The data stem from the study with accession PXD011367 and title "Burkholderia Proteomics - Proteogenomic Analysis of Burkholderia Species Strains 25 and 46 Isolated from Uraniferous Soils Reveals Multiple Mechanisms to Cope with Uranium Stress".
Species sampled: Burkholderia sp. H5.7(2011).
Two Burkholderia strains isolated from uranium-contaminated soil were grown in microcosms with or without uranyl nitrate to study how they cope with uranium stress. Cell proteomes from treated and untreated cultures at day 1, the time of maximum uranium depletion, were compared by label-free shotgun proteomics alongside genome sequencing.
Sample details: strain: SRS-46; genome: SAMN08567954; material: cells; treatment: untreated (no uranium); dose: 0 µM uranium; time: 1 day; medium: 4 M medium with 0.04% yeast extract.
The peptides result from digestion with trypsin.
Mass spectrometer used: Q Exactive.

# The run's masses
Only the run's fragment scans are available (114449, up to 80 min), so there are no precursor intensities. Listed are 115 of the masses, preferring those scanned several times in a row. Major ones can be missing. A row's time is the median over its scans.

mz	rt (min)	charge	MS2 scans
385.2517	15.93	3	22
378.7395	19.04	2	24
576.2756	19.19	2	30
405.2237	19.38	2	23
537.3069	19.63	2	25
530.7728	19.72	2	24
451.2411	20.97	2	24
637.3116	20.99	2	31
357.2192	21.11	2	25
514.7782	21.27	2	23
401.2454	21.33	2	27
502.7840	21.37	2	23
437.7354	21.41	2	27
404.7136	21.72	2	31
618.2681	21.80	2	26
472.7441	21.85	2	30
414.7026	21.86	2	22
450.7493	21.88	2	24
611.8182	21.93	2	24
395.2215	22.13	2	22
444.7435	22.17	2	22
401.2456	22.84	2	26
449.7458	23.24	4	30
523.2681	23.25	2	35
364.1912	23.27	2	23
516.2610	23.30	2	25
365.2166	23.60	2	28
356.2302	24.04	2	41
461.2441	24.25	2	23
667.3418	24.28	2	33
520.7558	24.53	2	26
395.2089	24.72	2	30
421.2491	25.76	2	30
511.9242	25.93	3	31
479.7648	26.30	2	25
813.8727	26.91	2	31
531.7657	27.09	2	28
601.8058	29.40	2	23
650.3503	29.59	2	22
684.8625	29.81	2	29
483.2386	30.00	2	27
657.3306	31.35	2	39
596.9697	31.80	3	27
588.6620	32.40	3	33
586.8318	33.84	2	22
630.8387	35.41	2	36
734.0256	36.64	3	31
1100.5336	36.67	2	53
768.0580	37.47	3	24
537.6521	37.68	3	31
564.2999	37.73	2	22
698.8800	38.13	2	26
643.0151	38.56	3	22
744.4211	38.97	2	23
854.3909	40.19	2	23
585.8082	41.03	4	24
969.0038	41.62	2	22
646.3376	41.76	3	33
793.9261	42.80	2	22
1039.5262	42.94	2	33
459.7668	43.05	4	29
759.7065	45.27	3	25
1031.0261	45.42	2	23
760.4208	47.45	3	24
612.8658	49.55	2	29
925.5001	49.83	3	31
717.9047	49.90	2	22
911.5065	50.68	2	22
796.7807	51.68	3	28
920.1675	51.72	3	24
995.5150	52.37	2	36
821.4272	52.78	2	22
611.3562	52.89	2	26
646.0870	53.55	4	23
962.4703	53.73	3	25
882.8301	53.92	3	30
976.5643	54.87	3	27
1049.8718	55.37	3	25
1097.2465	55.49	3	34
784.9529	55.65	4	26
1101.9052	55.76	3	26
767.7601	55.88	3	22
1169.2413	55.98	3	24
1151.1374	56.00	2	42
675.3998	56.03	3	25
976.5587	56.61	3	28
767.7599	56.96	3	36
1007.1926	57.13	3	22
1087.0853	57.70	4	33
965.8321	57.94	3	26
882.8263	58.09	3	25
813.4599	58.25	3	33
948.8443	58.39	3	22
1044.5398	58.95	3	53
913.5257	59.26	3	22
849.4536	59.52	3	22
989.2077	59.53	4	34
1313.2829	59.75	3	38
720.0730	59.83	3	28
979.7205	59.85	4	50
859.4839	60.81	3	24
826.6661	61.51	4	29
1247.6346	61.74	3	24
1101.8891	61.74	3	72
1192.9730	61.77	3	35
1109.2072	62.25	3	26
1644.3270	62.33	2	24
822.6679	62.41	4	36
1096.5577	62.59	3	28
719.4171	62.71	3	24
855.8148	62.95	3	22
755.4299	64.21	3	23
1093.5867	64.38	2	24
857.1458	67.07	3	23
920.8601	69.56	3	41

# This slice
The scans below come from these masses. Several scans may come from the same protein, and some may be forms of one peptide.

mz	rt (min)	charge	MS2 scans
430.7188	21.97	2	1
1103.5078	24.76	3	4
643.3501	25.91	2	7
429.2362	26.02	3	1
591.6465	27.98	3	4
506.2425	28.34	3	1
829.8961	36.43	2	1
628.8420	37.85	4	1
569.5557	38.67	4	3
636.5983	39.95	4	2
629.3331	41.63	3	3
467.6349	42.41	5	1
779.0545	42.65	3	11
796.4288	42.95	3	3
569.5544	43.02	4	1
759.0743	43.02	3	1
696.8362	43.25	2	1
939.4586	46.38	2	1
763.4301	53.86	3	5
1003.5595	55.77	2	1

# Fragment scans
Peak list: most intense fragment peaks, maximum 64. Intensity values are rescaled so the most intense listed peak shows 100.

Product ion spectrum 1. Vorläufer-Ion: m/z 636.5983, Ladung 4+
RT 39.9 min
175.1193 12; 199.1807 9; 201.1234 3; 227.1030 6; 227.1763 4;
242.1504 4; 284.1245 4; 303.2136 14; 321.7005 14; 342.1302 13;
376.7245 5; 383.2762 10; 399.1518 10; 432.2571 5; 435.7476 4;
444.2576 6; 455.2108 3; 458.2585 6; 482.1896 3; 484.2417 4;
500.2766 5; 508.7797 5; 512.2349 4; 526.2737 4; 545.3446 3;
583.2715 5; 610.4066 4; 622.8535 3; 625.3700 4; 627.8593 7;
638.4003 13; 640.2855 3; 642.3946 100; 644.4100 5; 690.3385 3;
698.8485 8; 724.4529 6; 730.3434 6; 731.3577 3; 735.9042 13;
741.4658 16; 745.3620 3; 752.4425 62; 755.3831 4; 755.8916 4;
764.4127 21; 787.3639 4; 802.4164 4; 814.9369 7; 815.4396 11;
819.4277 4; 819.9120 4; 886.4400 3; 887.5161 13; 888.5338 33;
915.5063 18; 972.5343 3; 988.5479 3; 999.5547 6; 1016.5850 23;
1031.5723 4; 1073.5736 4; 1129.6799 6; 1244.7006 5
Marked peaks: y5 642.39, b7 752.44, y7 888.53, y8 1016.59, y13++ 764.41, b8 915.51, y6 741.47, y2 303.21, y5++ 321.70, PED internal 342.13, y12++ 735.90, b6 638.40, a8 887.52, y1 175.12, y14++ isotope 815.44, GPED internal 399.15, b3 383.28, a2 199.18, b13-H2O++ 698.85, y14++ 814.94, b8++ 458.26, y9 1129.68, y8-NH3 999.55, PEDLQF internal 730.34, PE internal 227.10, y10 1244.70, PEDLQ internal 583.27, b7++ 376.72, y3 432.26, b9++ 508.78, a6 610.41, b14-H2O++ isotope 755.89, b10 1073.57, b14-H2O++ 755.38, LQ internal 242.15, y5-NH3 625.37, b15-H2O++ 819.43, GPE internal 284.12, b2 227.18, b15-NH3++ 819.91, y4 545.34, PEDL internal 455.21, y10++ 622.85
Sequence: IIRPSANYTGPEDLQFVPIEKR
Certainty: 0.99
Next best: none
From: Citrate synthase (BW685_06175, A0A1R1JGD2, Burkholderia ubonensis)

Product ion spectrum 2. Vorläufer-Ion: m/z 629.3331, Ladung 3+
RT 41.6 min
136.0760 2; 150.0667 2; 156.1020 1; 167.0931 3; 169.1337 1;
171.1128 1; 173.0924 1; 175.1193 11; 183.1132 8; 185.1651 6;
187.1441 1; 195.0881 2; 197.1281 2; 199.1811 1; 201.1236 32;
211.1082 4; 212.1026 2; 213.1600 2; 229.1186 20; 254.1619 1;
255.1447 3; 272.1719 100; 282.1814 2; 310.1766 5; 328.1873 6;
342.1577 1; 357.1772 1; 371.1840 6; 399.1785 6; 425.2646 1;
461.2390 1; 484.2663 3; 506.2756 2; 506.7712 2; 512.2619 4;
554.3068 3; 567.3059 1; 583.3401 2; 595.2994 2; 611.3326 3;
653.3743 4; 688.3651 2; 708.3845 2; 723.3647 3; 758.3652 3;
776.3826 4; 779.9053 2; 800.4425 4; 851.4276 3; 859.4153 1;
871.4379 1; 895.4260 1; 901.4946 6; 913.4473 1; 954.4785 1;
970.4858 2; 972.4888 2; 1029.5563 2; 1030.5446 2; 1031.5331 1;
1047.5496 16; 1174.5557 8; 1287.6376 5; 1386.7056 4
Marked peaks: y2 272.17, a2 201.12, b2 229.12, y9 1047.55, y1 175.12, GFGH internal 399.18, b3 328.19, VI-CO internal 185.17, b3-H2O 310.18, b2-H2O 211.11, y2-NH3 255.14, y13++ 723.36, y7 851.43, GH-CO internal 167.09, imm. Y 136.08, GH internal 195.09, y14++ 779.91, y6 688.37, VI internal 213.16, PV internal 197.13, y2-H2O 254.16, FGH internal 342.16, IG internal 171.11, PVYT internal 461.24, PV-CO internal 169.13
Sequence: EVVIGFGHPVYTISDPR
Certainty: 0.99
Next best: none
From: Citrate synthase (BW685_06175, A0A1R1JGD2, Burkholderia ubonensis)

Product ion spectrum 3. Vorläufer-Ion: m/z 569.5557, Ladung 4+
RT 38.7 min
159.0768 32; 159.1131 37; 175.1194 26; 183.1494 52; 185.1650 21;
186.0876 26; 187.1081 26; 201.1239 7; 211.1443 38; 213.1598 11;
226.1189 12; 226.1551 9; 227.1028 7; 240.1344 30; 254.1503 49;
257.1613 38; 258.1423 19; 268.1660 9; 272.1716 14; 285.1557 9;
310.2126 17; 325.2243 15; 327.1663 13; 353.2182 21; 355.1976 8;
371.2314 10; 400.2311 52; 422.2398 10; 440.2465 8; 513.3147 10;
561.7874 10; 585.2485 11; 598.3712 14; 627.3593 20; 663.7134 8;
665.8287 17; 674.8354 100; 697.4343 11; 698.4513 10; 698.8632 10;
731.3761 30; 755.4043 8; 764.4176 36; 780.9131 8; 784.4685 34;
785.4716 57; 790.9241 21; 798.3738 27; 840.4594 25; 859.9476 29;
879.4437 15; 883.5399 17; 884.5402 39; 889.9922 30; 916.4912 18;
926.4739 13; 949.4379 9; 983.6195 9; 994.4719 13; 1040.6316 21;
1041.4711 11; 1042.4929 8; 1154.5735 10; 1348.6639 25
Marked peaks: y12++ 674.84, y4 400.23, y5++ 257.16, y7 764.42, b2 159.08, y13++ 731.38, b3-H2O 240.13, y16++ 859.95, y1 175.12, y12 1348.66, y6 627.36, b3 258.14, y17++ 916.49, VLP internal 310.21, y12-H2O++ 665.83, y8 879.44, b4-H2O 327.17, y9 994.47, PGA internal 226.12, PEKDD internal 585.25, y5 513.31, y10++ 561.79, VLGT internal 371.23, LPG internal 268.17, PEK internal 355.20, y14++ 780.91
Sequence: TGVSVLGTVLPEKDDHNLPGAR
Certainty: 0.99
Next best: none
From: Citrate synthase (BW685_06175, A0A1R1JGD2, Burkholderia ubonensis)

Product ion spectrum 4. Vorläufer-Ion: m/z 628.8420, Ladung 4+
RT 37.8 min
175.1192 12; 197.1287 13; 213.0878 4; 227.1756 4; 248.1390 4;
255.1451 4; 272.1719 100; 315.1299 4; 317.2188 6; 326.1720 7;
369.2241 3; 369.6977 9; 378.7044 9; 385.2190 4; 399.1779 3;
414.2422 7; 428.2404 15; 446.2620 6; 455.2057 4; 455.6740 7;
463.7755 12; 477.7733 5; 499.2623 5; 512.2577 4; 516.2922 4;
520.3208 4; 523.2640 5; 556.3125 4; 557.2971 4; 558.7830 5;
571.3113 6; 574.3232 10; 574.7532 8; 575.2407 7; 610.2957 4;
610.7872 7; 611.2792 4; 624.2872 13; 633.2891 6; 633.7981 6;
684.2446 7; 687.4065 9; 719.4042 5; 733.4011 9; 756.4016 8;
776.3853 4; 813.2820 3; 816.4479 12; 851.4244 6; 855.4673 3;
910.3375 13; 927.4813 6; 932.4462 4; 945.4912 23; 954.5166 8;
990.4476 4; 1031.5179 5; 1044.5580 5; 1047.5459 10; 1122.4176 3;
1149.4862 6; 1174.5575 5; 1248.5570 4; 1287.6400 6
Compared with scan 2, the neutral mass is about 626.36 Da heavier. The peaks in common include scan 2's y1, y2, y7 and y9. Moved by the same mass: that scan's b2 to 855.47 (b7 here).
Marked peaks: y2 272.17, b7++ 428.24, PV internal 197.13, y1 175.12, y9 1047.55, PVYTI internal 574.32, b6-H2O++ 369.70, b6++ 378.70, b13++ 733.40, b6 756.40, b17-H2O++ 954.52, y7 851.42, b4 499.26, b8++ 477.77, DP internal 213.09, b3 385.22, y2-NH3 255.15, GFGH internal 399.18, b7 855.47
Sequence: RVENKEVVIGFGHPVYTISDPR
Certainty: 0.90
Next best: none
From: Citrate synthase (BW685_06175, A0A1R1JGD2, Burkholderia ubonensis)

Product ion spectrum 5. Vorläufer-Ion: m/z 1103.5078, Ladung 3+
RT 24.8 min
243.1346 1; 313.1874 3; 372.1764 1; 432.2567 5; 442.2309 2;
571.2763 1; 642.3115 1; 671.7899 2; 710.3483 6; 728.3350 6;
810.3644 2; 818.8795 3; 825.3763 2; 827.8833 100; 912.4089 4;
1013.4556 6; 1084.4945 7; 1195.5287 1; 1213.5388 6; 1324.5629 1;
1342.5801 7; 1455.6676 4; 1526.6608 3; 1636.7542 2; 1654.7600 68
Marked peaks: b14++ 827.88, b14 1654.76, b23-H2O++ 1342.58, b14-H2O++ 818.88, b14-H2O 1636.75, b7 810.36
Sequence: HEAGMRQLFERPSDM(+15.99)VFPETDDPIDFGR
Certainty: 0.55
Next best: HEAGM(+15.99)RQLFERPSDMVFPETDDPIDFGR, 0.05
From: Serine/threonine protein kinase (C5615_16380, A0A2S8IRK3, Burkholderia cepacia), if the peptide is right

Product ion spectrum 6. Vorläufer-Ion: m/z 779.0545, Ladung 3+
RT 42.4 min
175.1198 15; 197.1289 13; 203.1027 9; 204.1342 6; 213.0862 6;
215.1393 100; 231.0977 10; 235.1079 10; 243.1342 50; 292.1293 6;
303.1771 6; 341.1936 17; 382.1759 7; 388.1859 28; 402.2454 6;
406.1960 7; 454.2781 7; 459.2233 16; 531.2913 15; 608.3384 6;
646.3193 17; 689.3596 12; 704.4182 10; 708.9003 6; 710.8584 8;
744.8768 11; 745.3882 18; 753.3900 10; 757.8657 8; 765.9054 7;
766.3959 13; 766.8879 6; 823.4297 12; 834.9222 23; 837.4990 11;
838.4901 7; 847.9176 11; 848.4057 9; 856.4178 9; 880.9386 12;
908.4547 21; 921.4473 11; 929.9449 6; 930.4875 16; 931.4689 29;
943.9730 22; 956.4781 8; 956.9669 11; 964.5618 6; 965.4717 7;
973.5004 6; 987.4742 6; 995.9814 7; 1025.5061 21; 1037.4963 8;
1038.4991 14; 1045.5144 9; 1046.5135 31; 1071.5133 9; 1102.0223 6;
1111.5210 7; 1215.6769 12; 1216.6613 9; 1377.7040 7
Marked peaks: a2 215.14, b2 243.13, y19++ 1046.51, y17++ 931.47, y3 341.19, y11 1215.68, y16++ 880.94, y15++ 823.43, y6 704.42, y19-H2O++ 1037.50, y18++ 995.98, y14++ 765.91, y4 454.28, y2 204.13, y11++ 608.34, y8 964.56, y18-NH3++ 987.47, y20-H2O++ 1102.02
Sequence: IETETDDDSIGGHFLHLLHGK selected as M+1
Certainty: 0.99
Next best: none
From: Citrate synthase (BW685_06175, A0A1R1JGD2, Burkholderia ubonensis)

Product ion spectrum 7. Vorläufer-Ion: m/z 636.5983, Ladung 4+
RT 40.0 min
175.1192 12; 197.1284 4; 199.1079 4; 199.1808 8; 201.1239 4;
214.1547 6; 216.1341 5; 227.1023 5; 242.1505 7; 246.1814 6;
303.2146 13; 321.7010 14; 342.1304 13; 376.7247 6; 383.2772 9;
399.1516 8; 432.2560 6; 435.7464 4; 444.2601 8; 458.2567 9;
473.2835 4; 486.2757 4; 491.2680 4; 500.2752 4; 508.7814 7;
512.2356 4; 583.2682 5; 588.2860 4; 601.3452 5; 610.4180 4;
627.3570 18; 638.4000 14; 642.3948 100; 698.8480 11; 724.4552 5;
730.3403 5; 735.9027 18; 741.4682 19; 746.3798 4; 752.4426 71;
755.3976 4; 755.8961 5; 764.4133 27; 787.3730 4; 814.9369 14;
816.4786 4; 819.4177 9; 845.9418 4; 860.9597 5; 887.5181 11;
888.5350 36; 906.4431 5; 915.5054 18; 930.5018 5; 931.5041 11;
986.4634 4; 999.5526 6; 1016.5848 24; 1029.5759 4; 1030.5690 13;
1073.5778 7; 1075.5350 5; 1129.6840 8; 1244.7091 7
Same precursor as scan 1 and at about the same time. The peaks in common include that scan's y6, y7, y8, y9, y10, y12++, y13++ and y14++.
Marked peaks: y5 642.39, b7 752.44, y7 888.54, y13++ 764.41, y8 1016.58, y6 741.47, b8 915.51, y12++ 735.90, b6 638.40, y5++ 321.70, y14++ 814.94, y2 303.21, PED internal 342.13, y1 175.12, b13-H2O++ 698.85, b3 383.28, b15-H2O++ 819.42, b8++ 458.26, a2 199.18, GPED internal 399.15, y9 1129.68, b9++ 508.78, LQ internal 242.15, y10 1244.71, b10 1073.58, LQ-CO internal 214.15, b7++ 376.72, y3 432.26, PE internal 227.10, PEDLQF internal 730.34, y13-NH3++ 755.90, VP internal 197.13, PE-CO internal 199.11
Sequence: IIRPSANYTGPEDLQFVPIEKR
Certainty: 0.99
Next best: none
From: Citrate synthase (BW685_06175, A0A1R1JGD2, Burkholderia ubonensis)

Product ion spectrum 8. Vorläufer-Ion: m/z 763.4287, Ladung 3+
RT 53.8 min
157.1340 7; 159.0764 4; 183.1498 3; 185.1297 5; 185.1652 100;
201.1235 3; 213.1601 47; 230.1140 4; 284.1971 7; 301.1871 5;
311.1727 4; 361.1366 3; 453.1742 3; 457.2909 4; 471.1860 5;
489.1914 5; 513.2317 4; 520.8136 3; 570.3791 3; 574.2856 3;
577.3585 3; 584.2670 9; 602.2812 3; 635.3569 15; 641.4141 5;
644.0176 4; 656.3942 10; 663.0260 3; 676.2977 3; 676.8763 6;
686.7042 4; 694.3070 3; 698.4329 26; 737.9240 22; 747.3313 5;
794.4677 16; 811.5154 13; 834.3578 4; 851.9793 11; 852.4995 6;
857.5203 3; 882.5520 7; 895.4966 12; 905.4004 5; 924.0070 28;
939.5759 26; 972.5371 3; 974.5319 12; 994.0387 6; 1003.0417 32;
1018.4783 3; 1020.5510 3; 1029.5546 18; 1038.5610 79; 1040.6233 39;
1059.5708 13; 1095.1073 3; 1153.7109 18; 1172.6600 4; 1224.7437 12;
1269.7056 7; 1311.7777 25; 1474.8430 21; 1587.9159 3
Marked peaks: a2 185.17, y22++ 1038.56, b2 213.16, y11 1040.62, y21++ 1003.04, y19++ 924.01, y7 698.43, y10 939.58, y14 1311.78, y15++ 737.92, y15 1474.84, y12 1153.71, y22-H2O++ 1029.55, y16++ 794.47, y8 811.52, y13 1224.74, y20++ 974.53, y18++ 895.50, y17++ 851.98, y14++ 656.39, y9 882.55, IA-CO internal 157.13, b3 284.20, y21-H2O++ 994.04, IA internal 185.13, y3 301.19, y6 641.41, y4 457.29, GT internal 159.08, AGT internal 230.11, y11++ 520.81, y5 570.38, TGSD internal 361.14, y23++ 1095.11, y16 1587.92, y12++ 577.36
Sequence: VIAGTGSDIYSAITGAIGALRGPK
Certainty: 0.99
Next best: none
From: Citrate synthase (BW685_06175, A0A1R1JGD2, Burkholderia ubonensis)

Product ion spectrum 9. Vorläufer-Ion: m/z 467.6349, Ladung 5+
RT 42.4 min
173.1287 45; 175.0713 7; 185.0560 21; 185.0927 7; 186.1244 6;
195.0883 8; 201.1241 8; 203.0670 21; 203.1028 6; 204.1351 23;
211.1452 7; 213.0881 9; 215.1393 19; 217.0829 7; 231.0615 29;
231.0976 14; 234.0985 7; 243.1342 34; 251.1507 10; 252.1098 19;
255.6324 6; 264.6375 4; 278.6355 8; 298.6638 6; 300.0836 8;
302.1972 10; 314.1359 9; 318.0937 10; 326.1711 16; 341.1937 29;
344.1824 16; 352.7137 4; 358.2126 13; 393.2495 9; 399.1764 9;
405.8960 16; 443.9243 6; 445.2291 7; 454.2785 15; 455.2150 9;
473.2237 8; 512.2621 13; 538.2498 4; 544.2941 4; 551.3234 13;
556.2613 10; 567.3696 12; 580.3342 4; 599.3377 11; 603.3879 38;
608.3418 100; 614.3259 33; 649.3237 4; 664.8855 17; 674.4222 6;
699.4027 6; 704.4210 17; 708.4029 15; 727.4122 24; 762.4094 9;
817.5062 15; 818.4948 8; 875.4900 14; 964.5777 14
Marked peaks: y11++ 608.34, SI-CO internal 173.13, b2 243.13, y3 341.19, DD internal 231.06, y2 204.14, DS-H2O internal 185.06, DS internal 203.07, a2 215.14, GGH internal 252.11, y6 704.42, y12++ 664.89, y11+++ 405.90, b3 344.18, b3-H2O 326.17, y13++ 708.40, y7 817.51, y4 454.28, y8 964.58, ET internal 231.10, y9++ 551.32, DDS internal 318.09, LH internal 251.15, b5-H2O 556.26, b4-H2O 455.22, GGHF internal 399.18, ET-H2O internal 213.09, GH internal 195.09, b4 473.22, DDS-H2O internal 300.08, SI internal 201.12, TD internal 217.08, a4 445.23, DS-CO internal 175.07, y2-H2O 186.12, ET-CO internal 203.10, y13-H2O++ 699.40, y6++ 352.71
Sequence: IETETDDDSIGGHFLHLLHGK
Certainty: 0.99
Next best: none
From: Citrate synthase (BW685_06175, A0A1R1JGD2, Burkholderia ubonensis)
Probably co-isolated: DRLTQLAPIFVK/3 at m/z 467.62, with y3 393.25, y5 603.39, b5 614.33, y6 674.42, b6 727.41

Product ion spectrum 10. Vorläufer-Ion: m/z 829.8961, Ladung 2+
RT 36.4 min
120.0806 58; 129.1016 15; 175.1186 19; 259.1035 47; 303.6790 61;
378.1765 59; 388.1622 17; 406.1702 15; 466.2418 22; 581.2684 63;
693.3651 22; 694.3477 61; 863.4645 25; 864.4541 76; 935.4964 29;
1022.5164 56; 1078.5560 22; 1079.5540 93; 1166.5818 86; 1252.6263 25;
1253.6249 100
Marked peaks: nothing assigned
Sequence: no reliable match

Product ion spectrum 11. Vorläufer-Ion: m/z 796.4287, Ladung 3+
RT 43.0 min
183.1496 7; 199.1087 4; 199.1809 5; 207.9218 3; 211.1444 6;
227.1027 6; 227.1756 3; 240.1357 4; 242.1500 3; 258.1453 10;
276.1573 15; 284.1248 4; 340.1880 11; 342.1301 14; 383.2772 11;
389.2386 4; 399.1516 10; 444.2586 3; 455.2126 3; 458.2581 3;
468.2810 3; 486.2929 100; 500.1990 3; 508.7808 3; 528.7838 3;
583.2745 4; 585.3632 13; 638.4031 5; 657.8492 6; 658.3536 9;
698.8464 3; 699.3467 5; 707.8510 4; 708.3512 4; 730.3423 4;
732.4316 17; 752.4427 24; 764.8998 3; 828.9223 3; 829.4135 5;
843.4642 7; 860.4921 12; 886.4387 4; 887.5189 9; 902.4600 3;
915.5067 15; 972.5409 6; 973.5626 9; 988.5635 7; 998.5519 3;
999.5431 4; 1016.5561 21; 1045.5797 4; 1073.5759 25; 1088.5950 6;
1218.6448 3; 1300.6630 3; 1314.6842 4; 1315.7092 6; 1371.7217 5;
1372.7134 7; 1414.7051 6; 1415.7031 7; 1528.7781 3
Relative to scan 1, the neutral mass is about 156.10 Da lighter. Recurring here: that scan's b2, b3, b6, b7, b8, b8++, b9++ and b10. Shifted by that mass: that scan's y3 to 276.16 (y2 here), y4 to 389.24 (y3 here), y5 to 486.29 (y4 here), y6 to 585.36 (y5 here), y7 to 732.43 (y6 here).
Marked peaks: y4 486.29, b10 1073.58, b7 752.44, b9 1016.56, y6 732.43, b8 915.51, y2 276.16, PED internal 342.13, y5 585.36, y7 860.49, b3 383.28, PIE internal 340.19, y2-H2O 258.15, GPED internal 399.15, y8 973.56, y11++ isotope 658.35, b13 isotope 1415.70, a9 988.56, y12 isotope 1372.71, PI-CO internal 183.15, y7-NH3 843.46, PE internal 227.10, b13 1414.71, PI internal 211.14, y9 1088.60, y11++ 657.85, b13-NH3++ 699.35, y12 1371.72, b6 638.40, a2 199.18, a10 1045.58, b9-NH3 999.54, y3 389.24, y11 1314.68, GPE internal 284.12, PEDLQ internal 583.27, b13++ isotope 708.35, b13++ 707.85, PE-CO internal 199.11, PEDLQF internal 730.34, b9-H2O 998.55, b8++ 458.26, y4-H2O 468.28, PEDL internal 455.21, b9++ 508.78, LQ internal 242.15, y16-NH3++ 902.46, b2 227.18, b13-H2O++ 698.85, b10-NH3++ 528.78
Sequence: IIRPSANYTGPEDLQFVPIEK
Certainty: 0.99
Next best: none
From: Citrate synthase (BW685_06175, A0A1R1JGD2, Burkholderia ubonensis)

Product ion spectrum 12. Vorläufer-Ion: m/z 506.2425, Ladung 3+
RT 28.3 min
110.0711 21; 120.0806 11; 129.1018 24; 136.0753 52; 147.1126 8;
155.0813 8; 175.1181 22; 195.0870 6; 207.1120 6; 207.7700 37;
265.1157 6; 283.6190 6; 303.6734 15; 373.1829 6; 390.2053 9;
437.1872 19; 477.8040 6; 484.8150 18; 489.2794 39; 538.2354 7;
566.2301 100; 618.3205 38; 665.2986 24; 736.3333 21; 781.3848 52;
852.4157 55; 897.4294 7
Marked peaks: b6 566.23, y7 852.42, imm. Y 136.08, y6 781.38, y4 489.28, y5 618.32, b7 665.30, y1 175.12, imm. H 110.07, b8 736.33, b5 437.19, y3 390.21, a6 538.24, b2 195.09, y3-NH3 373.18, b6++ 283.62
Sequence: HGGANEVAYEVQSR
Certainty: 0.99
Next best: none
From: Citrate synthase (BW685_06175, A0A1R1JGD2, Burkholderia ubonensis)

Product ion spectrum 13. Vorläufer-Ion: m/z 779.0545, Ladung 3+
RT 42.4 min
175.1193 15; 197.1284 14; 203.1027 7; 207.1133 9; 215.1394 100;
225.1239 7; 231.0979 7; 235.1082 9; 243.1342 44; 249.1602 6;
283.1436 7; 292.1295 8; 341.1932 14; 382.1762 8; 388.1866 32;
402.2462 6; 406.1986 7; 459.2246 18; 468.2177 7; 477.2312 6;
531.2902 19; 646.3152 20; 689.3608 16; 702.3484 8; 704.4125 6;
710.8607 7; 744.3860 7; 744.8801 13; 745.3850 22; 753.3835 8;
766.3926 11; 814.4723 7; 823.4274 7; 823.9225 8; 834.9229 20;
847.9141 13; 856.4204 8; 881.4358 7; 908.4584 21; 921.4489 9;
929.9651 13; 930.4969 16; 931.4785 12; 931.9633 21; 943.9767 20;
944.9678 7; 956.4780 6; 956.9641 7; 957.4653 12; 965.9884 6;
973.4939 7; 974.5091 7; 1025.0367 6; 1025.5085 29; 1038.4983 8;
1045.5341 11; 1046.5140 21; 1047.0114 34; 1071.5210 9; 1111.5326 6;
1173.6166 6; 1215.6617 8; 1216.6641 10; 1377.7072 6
Marked peaks: a2 215.14, b2 243.13, y19++ isotope 1047.01, y19++ 1046.51, y3 341.19, y17++ 931.48, y11 isotope 1216.66, y11 1215.66, y15++ isotope 823.92, b2-H2O 225.12, y15++ 823.43, y6 704.41
Sequence: IETETDDDSIGGHFLHLLHGK selected as M+1
Certainty: 0.80
Next best: none
From: Citrate synthase (BW685_06175, A0A1R1JGD2, Burkholderia ubonensis), if the peptide is right

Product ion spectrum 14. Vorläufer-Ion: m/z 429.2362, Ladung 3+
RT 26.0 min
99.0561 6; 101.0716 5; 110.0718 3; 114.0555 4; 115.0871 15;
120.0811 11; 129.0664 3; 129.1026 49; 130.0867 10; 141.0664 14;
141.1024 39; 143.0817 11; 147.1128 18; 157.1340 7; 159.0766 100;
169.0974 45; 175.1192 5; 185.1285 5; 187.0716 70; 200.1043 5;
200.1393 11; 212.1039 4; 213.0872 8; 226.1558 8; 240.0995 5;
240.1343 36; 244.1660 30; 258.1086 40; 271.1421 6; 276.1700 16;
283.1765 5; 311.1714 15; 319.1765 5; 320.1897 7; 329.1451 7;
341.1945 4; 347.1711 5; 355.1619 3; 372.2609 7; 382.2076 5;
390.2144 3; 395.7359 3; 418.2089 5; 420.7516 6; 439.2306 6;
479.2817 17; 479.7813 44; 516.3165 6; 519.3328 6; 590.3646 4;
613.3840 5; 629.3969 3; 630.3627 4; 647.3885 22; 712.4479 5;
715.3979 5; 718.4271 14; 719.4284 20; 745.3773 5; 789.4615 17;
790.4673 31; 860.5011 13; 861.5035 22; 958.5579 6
Marked peaks: a2 159.08, b2 187.07, y1-H2O 129.10, AP internal 169.10, b3 258.11, AP-CO internal 141.10, AAP internal 240.13, y2 244.17, y6 647.39, y1 147.11, y10++ 479.28, y8 789.46, FK internal 276.17, AAAP internal 311.17, AA-CO internal 115.09, y7 718.43, y9 860.50, imm. F 120.08, AA internal 143.08, y1-NH3 130.09, y2-H2O 226.16, y3 372.26, b4 329.15, y4 519.33, AAAG internal 271.14, PAAAGA internal 439.23, AG-CO internal 101.07, AGAF internal 347.17, AAG internal 200.10, b3-H2O 240.10, y5 590.36, y6-NH3 630.36, AG internal 129.07
Sequence: DAAAPAAAGAFKPK
Certainty: 0.99
Next best: none
From: Citrate synthase (BW685_06175, A0A1R1JGD2, Burkholderia ubonensis)

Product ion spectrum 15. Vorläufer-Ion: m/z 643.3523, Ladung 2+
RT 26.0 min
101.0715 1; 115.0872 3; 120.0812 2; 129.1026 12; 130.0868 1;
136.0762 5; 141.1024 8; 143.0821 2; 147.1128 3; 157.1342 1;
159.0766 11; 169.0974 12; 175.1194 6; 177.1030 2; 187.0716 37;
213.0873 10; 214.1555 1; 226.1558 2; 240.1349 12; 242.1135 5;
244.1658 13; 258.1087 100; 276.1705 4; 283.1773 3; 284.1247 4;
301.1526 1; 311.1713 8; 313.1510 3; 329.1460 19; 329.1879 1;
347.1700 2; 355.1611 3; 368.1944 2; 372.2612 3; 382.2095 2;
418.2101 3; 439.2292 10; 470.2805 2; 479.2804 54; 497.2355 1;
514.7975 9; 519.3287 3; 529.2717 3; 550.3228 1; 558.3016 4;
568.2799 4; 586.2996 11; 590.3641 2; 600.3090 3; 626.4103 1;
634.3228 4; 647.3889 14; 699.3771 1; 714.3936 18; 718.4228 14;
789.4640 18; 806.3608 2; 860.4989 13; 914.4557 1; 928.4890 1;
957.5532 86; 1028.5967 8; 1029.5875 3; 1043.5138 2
Same neutral mass as scan 14, at another charge and at about the same time. The peaks in common include scan 14's y3, y4, y5, y6, y7, y8, y9 and y10++.
Marked peaks: b3 258.11, y10 957.55, y10++ 479.28, b2 187.07, b4 329.15, y8 789.46, y7 718.42, y6 647.39, y2 244.17, y9 860.50, AP internal 169.10, y1-H2O 129.10, AAP internal 240.13, a2 159.08, PAAAGA internal 439.23, y11++ 514.80, AAAP internal 311.17, y11 1028.60, AP-CO internal 141.10, FK internal 276.17, y4 519.33, y3 372.26, y1 147.11, AA-CO internal 115.09, y5 590.36, PAAAG internal 368.19, AGAF internal 347.17, y2-H2O 226.16, AA internal 143.08, imm. F 120.08, a4 301.15, y12++ 550.32, b6 497.24, y1-NH3 130.09
Sequence: DAAAPAAAGAFKPK
Certainty: 0.99
Next best: none
From: Citrate synthase (BW685_06175, A0A1R1JGD2, Burkholderia ubonensis)

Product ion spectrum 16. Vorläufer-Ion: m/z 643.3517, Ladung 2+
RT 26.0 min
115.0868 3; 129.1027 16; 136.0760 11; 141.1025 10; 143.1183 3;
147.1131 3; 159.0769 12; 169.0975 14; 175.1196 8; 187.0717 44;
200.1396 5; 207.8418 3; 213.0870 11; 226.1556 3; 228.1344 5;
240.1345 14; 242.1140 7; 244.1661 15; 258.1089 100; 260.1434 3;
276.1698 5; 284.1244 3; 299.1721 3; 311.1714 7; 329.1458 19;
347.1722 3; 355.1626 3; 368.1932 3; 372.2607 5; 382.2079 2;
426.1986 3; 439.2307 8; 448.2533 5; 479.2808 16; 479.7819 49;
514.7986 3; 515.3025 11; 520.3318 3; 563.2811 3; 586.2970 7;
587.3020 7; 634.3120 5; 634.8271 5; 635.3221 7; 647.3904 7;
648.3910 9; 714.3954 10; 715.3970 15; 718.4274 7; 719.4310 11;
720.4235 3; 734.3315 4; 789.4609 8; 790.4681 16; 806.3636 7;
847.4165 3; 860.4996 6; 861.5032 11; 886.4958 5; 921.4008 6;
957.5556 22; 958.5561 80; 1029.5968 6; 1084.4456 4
Same precursor as scan 15 and at about the same time. The peaks in common include scan 15's y3, y6, y7, y8, y9, y10, y10++ and y11++.
Marked peaks: b3 258.11, b2 187.07, y10 957.56, b4 329.15, y1-H2O 129.10, y10++ 479.28, y2 244.17, AAP internal 240.13, a2 159.08, y8 789.46, PAAAGA internal 439.23, y6 647.39, y7 718.43, AAAP internal 311.17, y9 860.50, y3 372.26, y1 147.11, PAAAG internal 368.19, y11++ 514.80, y2-H2O 226.16, b5 426.20, AGAF internal 347.17
Sequence: DAAAPAAAGAFKPK
Certainty: 0.99
Next best: none
From: Citrate synthase (BW685_06175, A0A1R1JGD2, Burkholderia ubonensis)

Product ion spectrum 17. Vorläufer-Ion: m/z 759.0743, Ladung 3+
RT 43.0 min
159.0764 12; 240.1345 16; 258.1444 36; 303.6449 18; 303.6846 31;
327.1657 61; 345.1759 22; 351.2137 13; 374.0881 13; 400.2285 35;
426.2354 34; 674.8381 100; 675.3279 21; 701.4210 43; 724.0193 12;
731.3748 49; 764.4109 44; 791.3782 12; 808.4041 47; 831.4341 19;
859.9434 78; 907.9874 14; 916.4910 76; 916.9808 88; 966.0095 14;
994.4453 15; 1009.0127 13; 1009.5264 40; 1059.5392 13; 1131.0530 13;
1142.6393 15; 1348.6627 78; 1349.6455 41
Same neutral mass as scan 3, in a different charge state, but 4 min later. Shared peaks include that scan's b3, y4, y7, y12, y12++, y13++, y16++ and y17++.
Marked peaks: y12++ 674.84, y12 1348.66, y16++ 859.94, y17++ 916.49, b4-H2O 327.17, y13++ 731.37, y7 764.41, y19++ 1009.53, b3 258.14, y4 400.23, b5-H2O 426.24, b4 345.18, y15++ 831.43, b3-H2O 240.13, y17-NH3++ 907.99, y18++ 966.01, b2 159.08
Sequence: TGVSVLGTVLPEKDDHNLPGAR
Certainty: 0.90
Next best: none
From: Citrate synthase (BW685_06175, A0A1R1JGD2, Burkholderia ubonensis)

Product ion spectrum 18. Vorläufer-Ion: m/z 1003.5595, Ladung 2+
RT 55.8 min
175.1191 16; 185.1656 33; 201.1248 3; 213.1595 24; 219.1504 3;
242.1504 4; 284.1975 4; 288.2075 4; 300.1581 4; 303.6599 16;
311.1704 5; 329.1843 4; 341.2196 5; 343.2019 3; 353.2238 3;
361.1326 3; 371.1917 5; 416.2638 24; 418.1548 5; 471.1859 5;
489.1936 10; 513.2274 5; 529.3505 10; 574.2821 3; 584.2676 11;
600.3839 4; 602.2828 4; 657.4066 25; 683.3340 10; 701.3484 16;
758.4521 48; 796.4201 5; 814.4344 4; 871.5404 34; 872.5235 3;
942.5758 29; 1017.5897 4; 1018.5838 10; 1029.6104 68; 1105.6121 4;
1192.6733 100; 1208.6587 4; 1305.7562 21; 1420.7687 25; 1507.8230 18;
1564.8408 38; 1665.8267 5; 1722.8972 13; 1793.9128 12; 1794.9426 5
Relative to scan 8, this peptide measures about 282.16 Da lighter. Shared peaks include that scan's b2 and b3. Moved by the same mass: scan 8's y7 to 416.26 (y4 here), y8 to 529.35 (y5 here), y9 to 600.38 (y6 here), y10 to 657.41 (y7 here), y11 to 758.45 (y8 here).
Marked peaks: y12 1192.67, y11 1029.61, y8 758.45, y16 1564.84, y9 871.54, a2 185.17, y10 942.58, y7 657.41, y14 1420.77, y4 416.26, b2 213.16, y13 1305.76, y15 1507.82, y1 175.12, b8 701.35, y18 1722.90, y5 529.35, b8-H2O 683.33, b9-H2O 796.42, b4 341.22, b3 284.20, y2 288.21, IAG internal 242.15, y6 600.38, b9 814.43
Sequence: VIAGTGSDIYSAITGAIGALR
Certainty: 0.99
Next best: none
From: Citrate synthase (BW685_06175, A0A1R1JGD2, Burkholderia ubonensis)

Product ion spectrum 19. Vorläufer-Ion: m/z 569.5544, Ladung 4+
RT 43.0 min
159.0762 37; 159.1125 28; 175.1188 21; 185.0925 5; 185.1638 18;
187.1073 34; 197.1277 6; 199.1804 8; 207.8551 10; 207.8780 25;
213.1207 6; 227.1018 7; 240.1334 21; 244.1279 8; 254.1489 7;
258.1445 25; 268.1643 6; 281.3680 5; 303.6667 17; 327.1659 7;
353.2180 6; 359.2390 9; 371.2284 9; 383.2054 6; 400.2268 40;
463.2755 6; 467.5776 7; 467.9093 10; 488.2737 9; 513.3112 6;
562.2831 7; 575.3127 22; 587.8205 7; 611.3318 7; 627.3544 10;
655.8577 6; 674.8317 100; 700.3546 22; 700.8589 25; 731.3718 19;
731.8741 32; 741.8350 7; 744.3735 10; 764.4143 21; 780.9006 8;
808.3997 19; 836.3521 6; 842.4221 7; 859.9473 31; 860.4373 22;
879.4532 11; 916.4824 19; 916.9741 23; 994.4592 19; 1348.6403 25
The same precursor as scan 3, but 4 min later. Recurring here: that scan's y8, y9, y12, y12++, y13++, y14++, y16++ and y17++.
Marked peaks: y12++ 674.83, y4 400.23, b2 159.08, VS internal 187.11, y13++ isotope 731.87, y16++ 859.95, VS-CO internal 159.11, b3 258.14, y12 1348.64, b3-H2O 240.13, y1 175.12, y7 764.41, y13++ 731.37, y9 994.46, y17++ 916.48, y8 879.45, y6 627.35, VLGT internal 371.23, KD internal 244.13, y14++ 780.90, PE internal 227.10, y17+++ 611.33, b4-H2O 327.17, y4-NH3 383.21, LPG internal 268.16, y5 513.31
Sequence: TGVSVLGTVLPEKDDHNLPGAR
Certainty: 0.99
Next best: none
From: Citrate synthase (BW685_06175, A0A1R1JGD2, Burkholderia ubonensis)

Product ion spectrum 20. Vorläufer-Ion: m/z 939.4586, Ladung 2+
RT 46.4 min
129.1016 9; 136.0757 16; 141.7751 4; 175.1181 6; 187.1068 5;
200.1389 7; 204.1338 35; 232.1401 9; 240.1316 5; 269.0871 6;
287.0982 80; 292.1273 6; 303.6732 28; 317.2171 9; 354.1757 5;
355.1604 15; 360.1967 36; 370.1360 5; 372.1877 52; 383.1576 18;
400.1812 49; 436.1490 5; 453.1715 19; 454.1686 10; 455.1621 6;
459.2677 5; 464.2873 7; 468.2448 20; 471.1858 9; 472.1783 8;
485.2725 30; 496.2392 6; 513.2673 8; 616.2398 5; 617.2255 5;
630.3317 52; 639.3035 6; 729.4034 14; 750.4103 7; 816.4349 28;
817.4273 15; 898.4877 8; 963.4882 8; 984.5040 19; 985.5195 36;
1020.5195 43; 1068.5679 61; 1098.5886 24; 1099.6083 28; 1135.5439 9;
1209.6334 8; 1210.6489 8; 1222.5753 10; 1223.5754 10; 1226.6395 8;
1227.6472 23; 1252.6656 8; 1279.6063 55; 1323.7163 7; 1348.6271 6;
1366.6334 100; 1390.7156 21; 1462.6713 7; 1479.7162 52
Marked peaks: nothing assigned
Sequence: unidentified

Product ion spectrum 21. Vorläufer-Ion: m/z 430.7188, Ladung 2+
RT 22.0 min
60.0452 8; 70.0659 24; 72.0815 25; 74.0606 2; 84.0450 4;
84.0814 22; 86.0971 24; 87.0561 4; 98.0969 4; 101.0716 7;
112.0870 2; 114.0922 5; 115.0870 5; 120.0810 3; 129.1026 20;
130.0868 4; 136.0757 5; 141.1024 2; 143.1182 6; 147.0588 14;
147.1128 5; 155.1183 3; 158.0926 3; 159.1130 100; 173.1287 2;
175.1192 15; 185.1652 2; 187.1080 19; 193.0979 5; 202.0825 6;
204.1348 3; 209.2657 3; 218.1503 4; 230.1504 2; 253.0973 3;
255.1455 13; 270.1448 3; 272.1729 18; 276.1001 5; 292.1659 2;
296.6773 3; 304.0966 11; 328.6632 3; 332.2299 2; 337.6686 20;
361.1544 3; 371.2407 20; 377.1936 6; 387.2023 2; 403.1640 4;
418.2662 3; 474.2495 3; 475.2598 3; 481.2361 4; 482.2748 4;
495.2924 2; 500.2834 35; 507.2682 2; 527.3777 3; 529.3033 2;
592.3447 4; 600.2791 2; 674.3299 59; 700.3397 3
Marked peaks: nothing assigned
Sequence: no reliable match
Part of the spectrum fits: GYRPPEPYKGK/3 at m/z 431.23, with y1 147.11, y2 204.13, y3 332.23, b3 377.19, b4 474.25, y4 495.29, y5 592.34, b6 700.34

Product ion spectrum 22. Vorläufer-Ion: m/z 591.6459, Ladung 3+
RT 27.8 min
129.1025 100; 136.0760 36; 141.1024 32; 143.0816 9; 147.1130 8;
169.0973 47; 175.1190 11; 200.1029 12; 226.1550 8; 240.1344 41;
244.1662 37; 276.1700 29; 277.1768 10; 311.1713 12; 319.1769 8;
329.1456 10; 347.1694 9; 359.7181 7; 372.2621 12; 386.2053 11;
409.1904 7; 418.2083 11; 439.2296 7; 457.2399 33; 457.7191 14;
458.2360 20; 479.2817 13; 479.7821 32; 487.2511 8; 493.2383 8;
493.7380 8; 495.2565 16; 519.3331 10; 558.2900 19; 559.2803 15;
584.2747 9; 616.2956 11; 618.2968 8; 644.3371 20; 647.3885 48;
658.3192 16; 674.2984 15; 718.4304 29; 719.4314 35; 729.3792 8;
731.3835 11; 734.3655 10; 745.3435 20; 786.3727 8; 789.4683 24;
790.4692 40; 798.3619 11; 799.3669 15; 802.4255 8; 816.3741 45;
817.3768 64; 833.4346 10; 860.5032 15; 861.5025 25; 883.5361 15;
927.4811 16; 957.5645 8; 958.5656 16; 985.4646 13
Relative to scan 15, this peptide measures about 487.23 Da heavier. The peaks in common include that scan's y3, y4, y6, y7, y8, y9, y10 and y10++. Shifted by that mass: scan 15's b2 to 674.30 (b6 here), b3 to 745.34 (b7 here), b4 to 816.37 (b8 here).
Marked peaks: y1-H2O 129.10, y6 647.39, b8 816.37, AAP internal 240.13, y2 244.17, y7 718.43, y8 789.47, b7 745.34, y9 860.50, b6 674.30, y10++ 479.28, AAG internal 200.10, AAAP internal 311.17, y3 372.26, b8-H2O 798.36, KDAA internal 386.21, b6-NH3++ 329.15, y4 519.33, y1 147.11, y2-H2O 226.16, y10 957.56, PAAAGA internal 439.23, y7++ 359.72
Sequence: (+42.01)-SETKDAAAPAAAGAFKPK
Certainty: 0.99
Next best: none
From: Citrate synthase (BW685_06175, A0A1R1JGD2, Burkholderia ubonensis)

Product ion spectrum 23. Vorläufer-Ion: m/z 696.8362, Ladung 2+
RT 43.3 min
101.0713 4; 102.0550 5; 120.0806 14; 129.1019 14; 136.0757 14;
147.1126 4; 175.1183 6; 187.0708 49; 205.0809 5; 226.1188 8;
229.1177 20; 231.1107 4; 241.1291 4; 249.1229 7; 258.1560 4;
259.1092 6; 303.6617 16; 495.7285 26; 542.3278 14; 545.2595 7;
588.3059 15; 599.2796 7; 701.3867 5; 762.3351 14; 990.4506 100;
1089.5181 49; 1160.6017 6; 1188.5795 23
Marked peaks: b8 990.45, b9 1089.52, y2-H2O 187.07, b8++ 495.73, b10 1188.58, LD internal 229.12, imm. Y 136.08, b6 762.34, b9++ 545.26, b5 599.28, imm. E 102.06, y2 205.08, b2-NH3 241.13, b2 258.16
Sequence: TRPEDYLDVVEG
Certainty: 0.99
Next best: none
From: Sodium:solute symporter family protein (C5615_14110, A0A2S8IU57, Burkholderia cepacia)

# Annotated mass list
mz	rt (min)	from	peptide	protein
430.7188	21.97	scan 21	unassigned	-
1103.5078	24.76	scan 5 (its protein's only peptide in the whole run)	HEAGMRQLFERPSDM(+15.99)VFPETDDPIDFGR (uncertain)	Serine/threonine protein kinase (A0A2S8IRK3), if the peptide is right (rests on one peptide)
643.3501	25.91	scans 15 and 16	DAAAPAAAGAFKPK	Citrate synthase (A0A1R1JGD2)
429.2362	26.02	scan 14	DAAAPAAAGAFKPK	Citrate synthase (A0A1R1JGD2)
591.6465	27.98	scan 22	(+42.01)-SETKDAAAPAAAGAFKPK	Citrate synthase (A0A1R1JGD2)
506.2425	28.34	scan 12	HGGANEVAYEVQSR	Citrate synthase (A0A1R1JGD2)
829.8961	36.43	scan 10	unassigned	-
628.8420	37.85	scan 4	RVENKEVVIGFGHPVYTISDPR	Citrate synthase (A0A1R1JGD2)
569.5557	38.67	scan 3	TGVSVLGTVLPEKDDHNLPGAR	Citrate synthase (A0A1R1JGD2)
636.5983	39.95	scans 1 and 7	IIRPSANYTGPEDLQFVPIEKR	Citrate synthase (A0A1R1JGD2)
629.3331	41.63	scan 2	EVVIGFGHPVYTISDPR	Citrate synthase (A0A1R1JGD2)
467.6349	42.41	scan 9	IETETDDDSIGGHFLHLLHGK	Citrate synthase (A0A1R1JGD2)
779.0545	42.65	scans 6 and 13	IETETDDDSIGGHFLHLLHGK selected as M+1	Citrate synthase (A0A1R1JGD2)
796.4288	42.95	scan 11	IIRPSANYTGPEDLQFVPIEK	Citrate synthase (A0A1R1JGD2)
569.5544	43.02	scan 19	TGVSVLGTVLPEKDDHNLPGAR	Citrate synthase (A0A1R1JGD2)
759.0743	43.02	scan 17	TGVSVLGTVLPEKDDHNLPGAR	Citrate synthase (A0A1R1JGD2)
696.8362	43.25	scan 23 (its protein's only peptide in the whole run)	TRPEDYLDVVEG	Sodium:solute symporter family protein (A0A2S8IU57) (rests on one peptide)
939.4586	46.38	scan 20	unassigned	-
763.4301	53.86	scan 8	VIAGTGSDIYSAITGAIGALRGPK	Citrate synthase (A0A1R1JGD2)
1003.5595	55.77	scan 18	VIAGTGSDIYSAITGAIGALR	Citrate synthase (A0A1R1JGD2)

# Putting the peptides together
- Scans 1, 2, 3, 4, 6, 7, 8, 9, 11, 12, 14, 15, 16, 17, 18, 19 and 22: 11 peptides of Citrate synthase (BW685_06175, A0A1R1JGD2, Burkholderia ubonensis). These scans cover residues 2-19, 114-135, 162-182, 213-250, 264-285 and 369-390 of its 390 residues. Scan 13 may belong here too.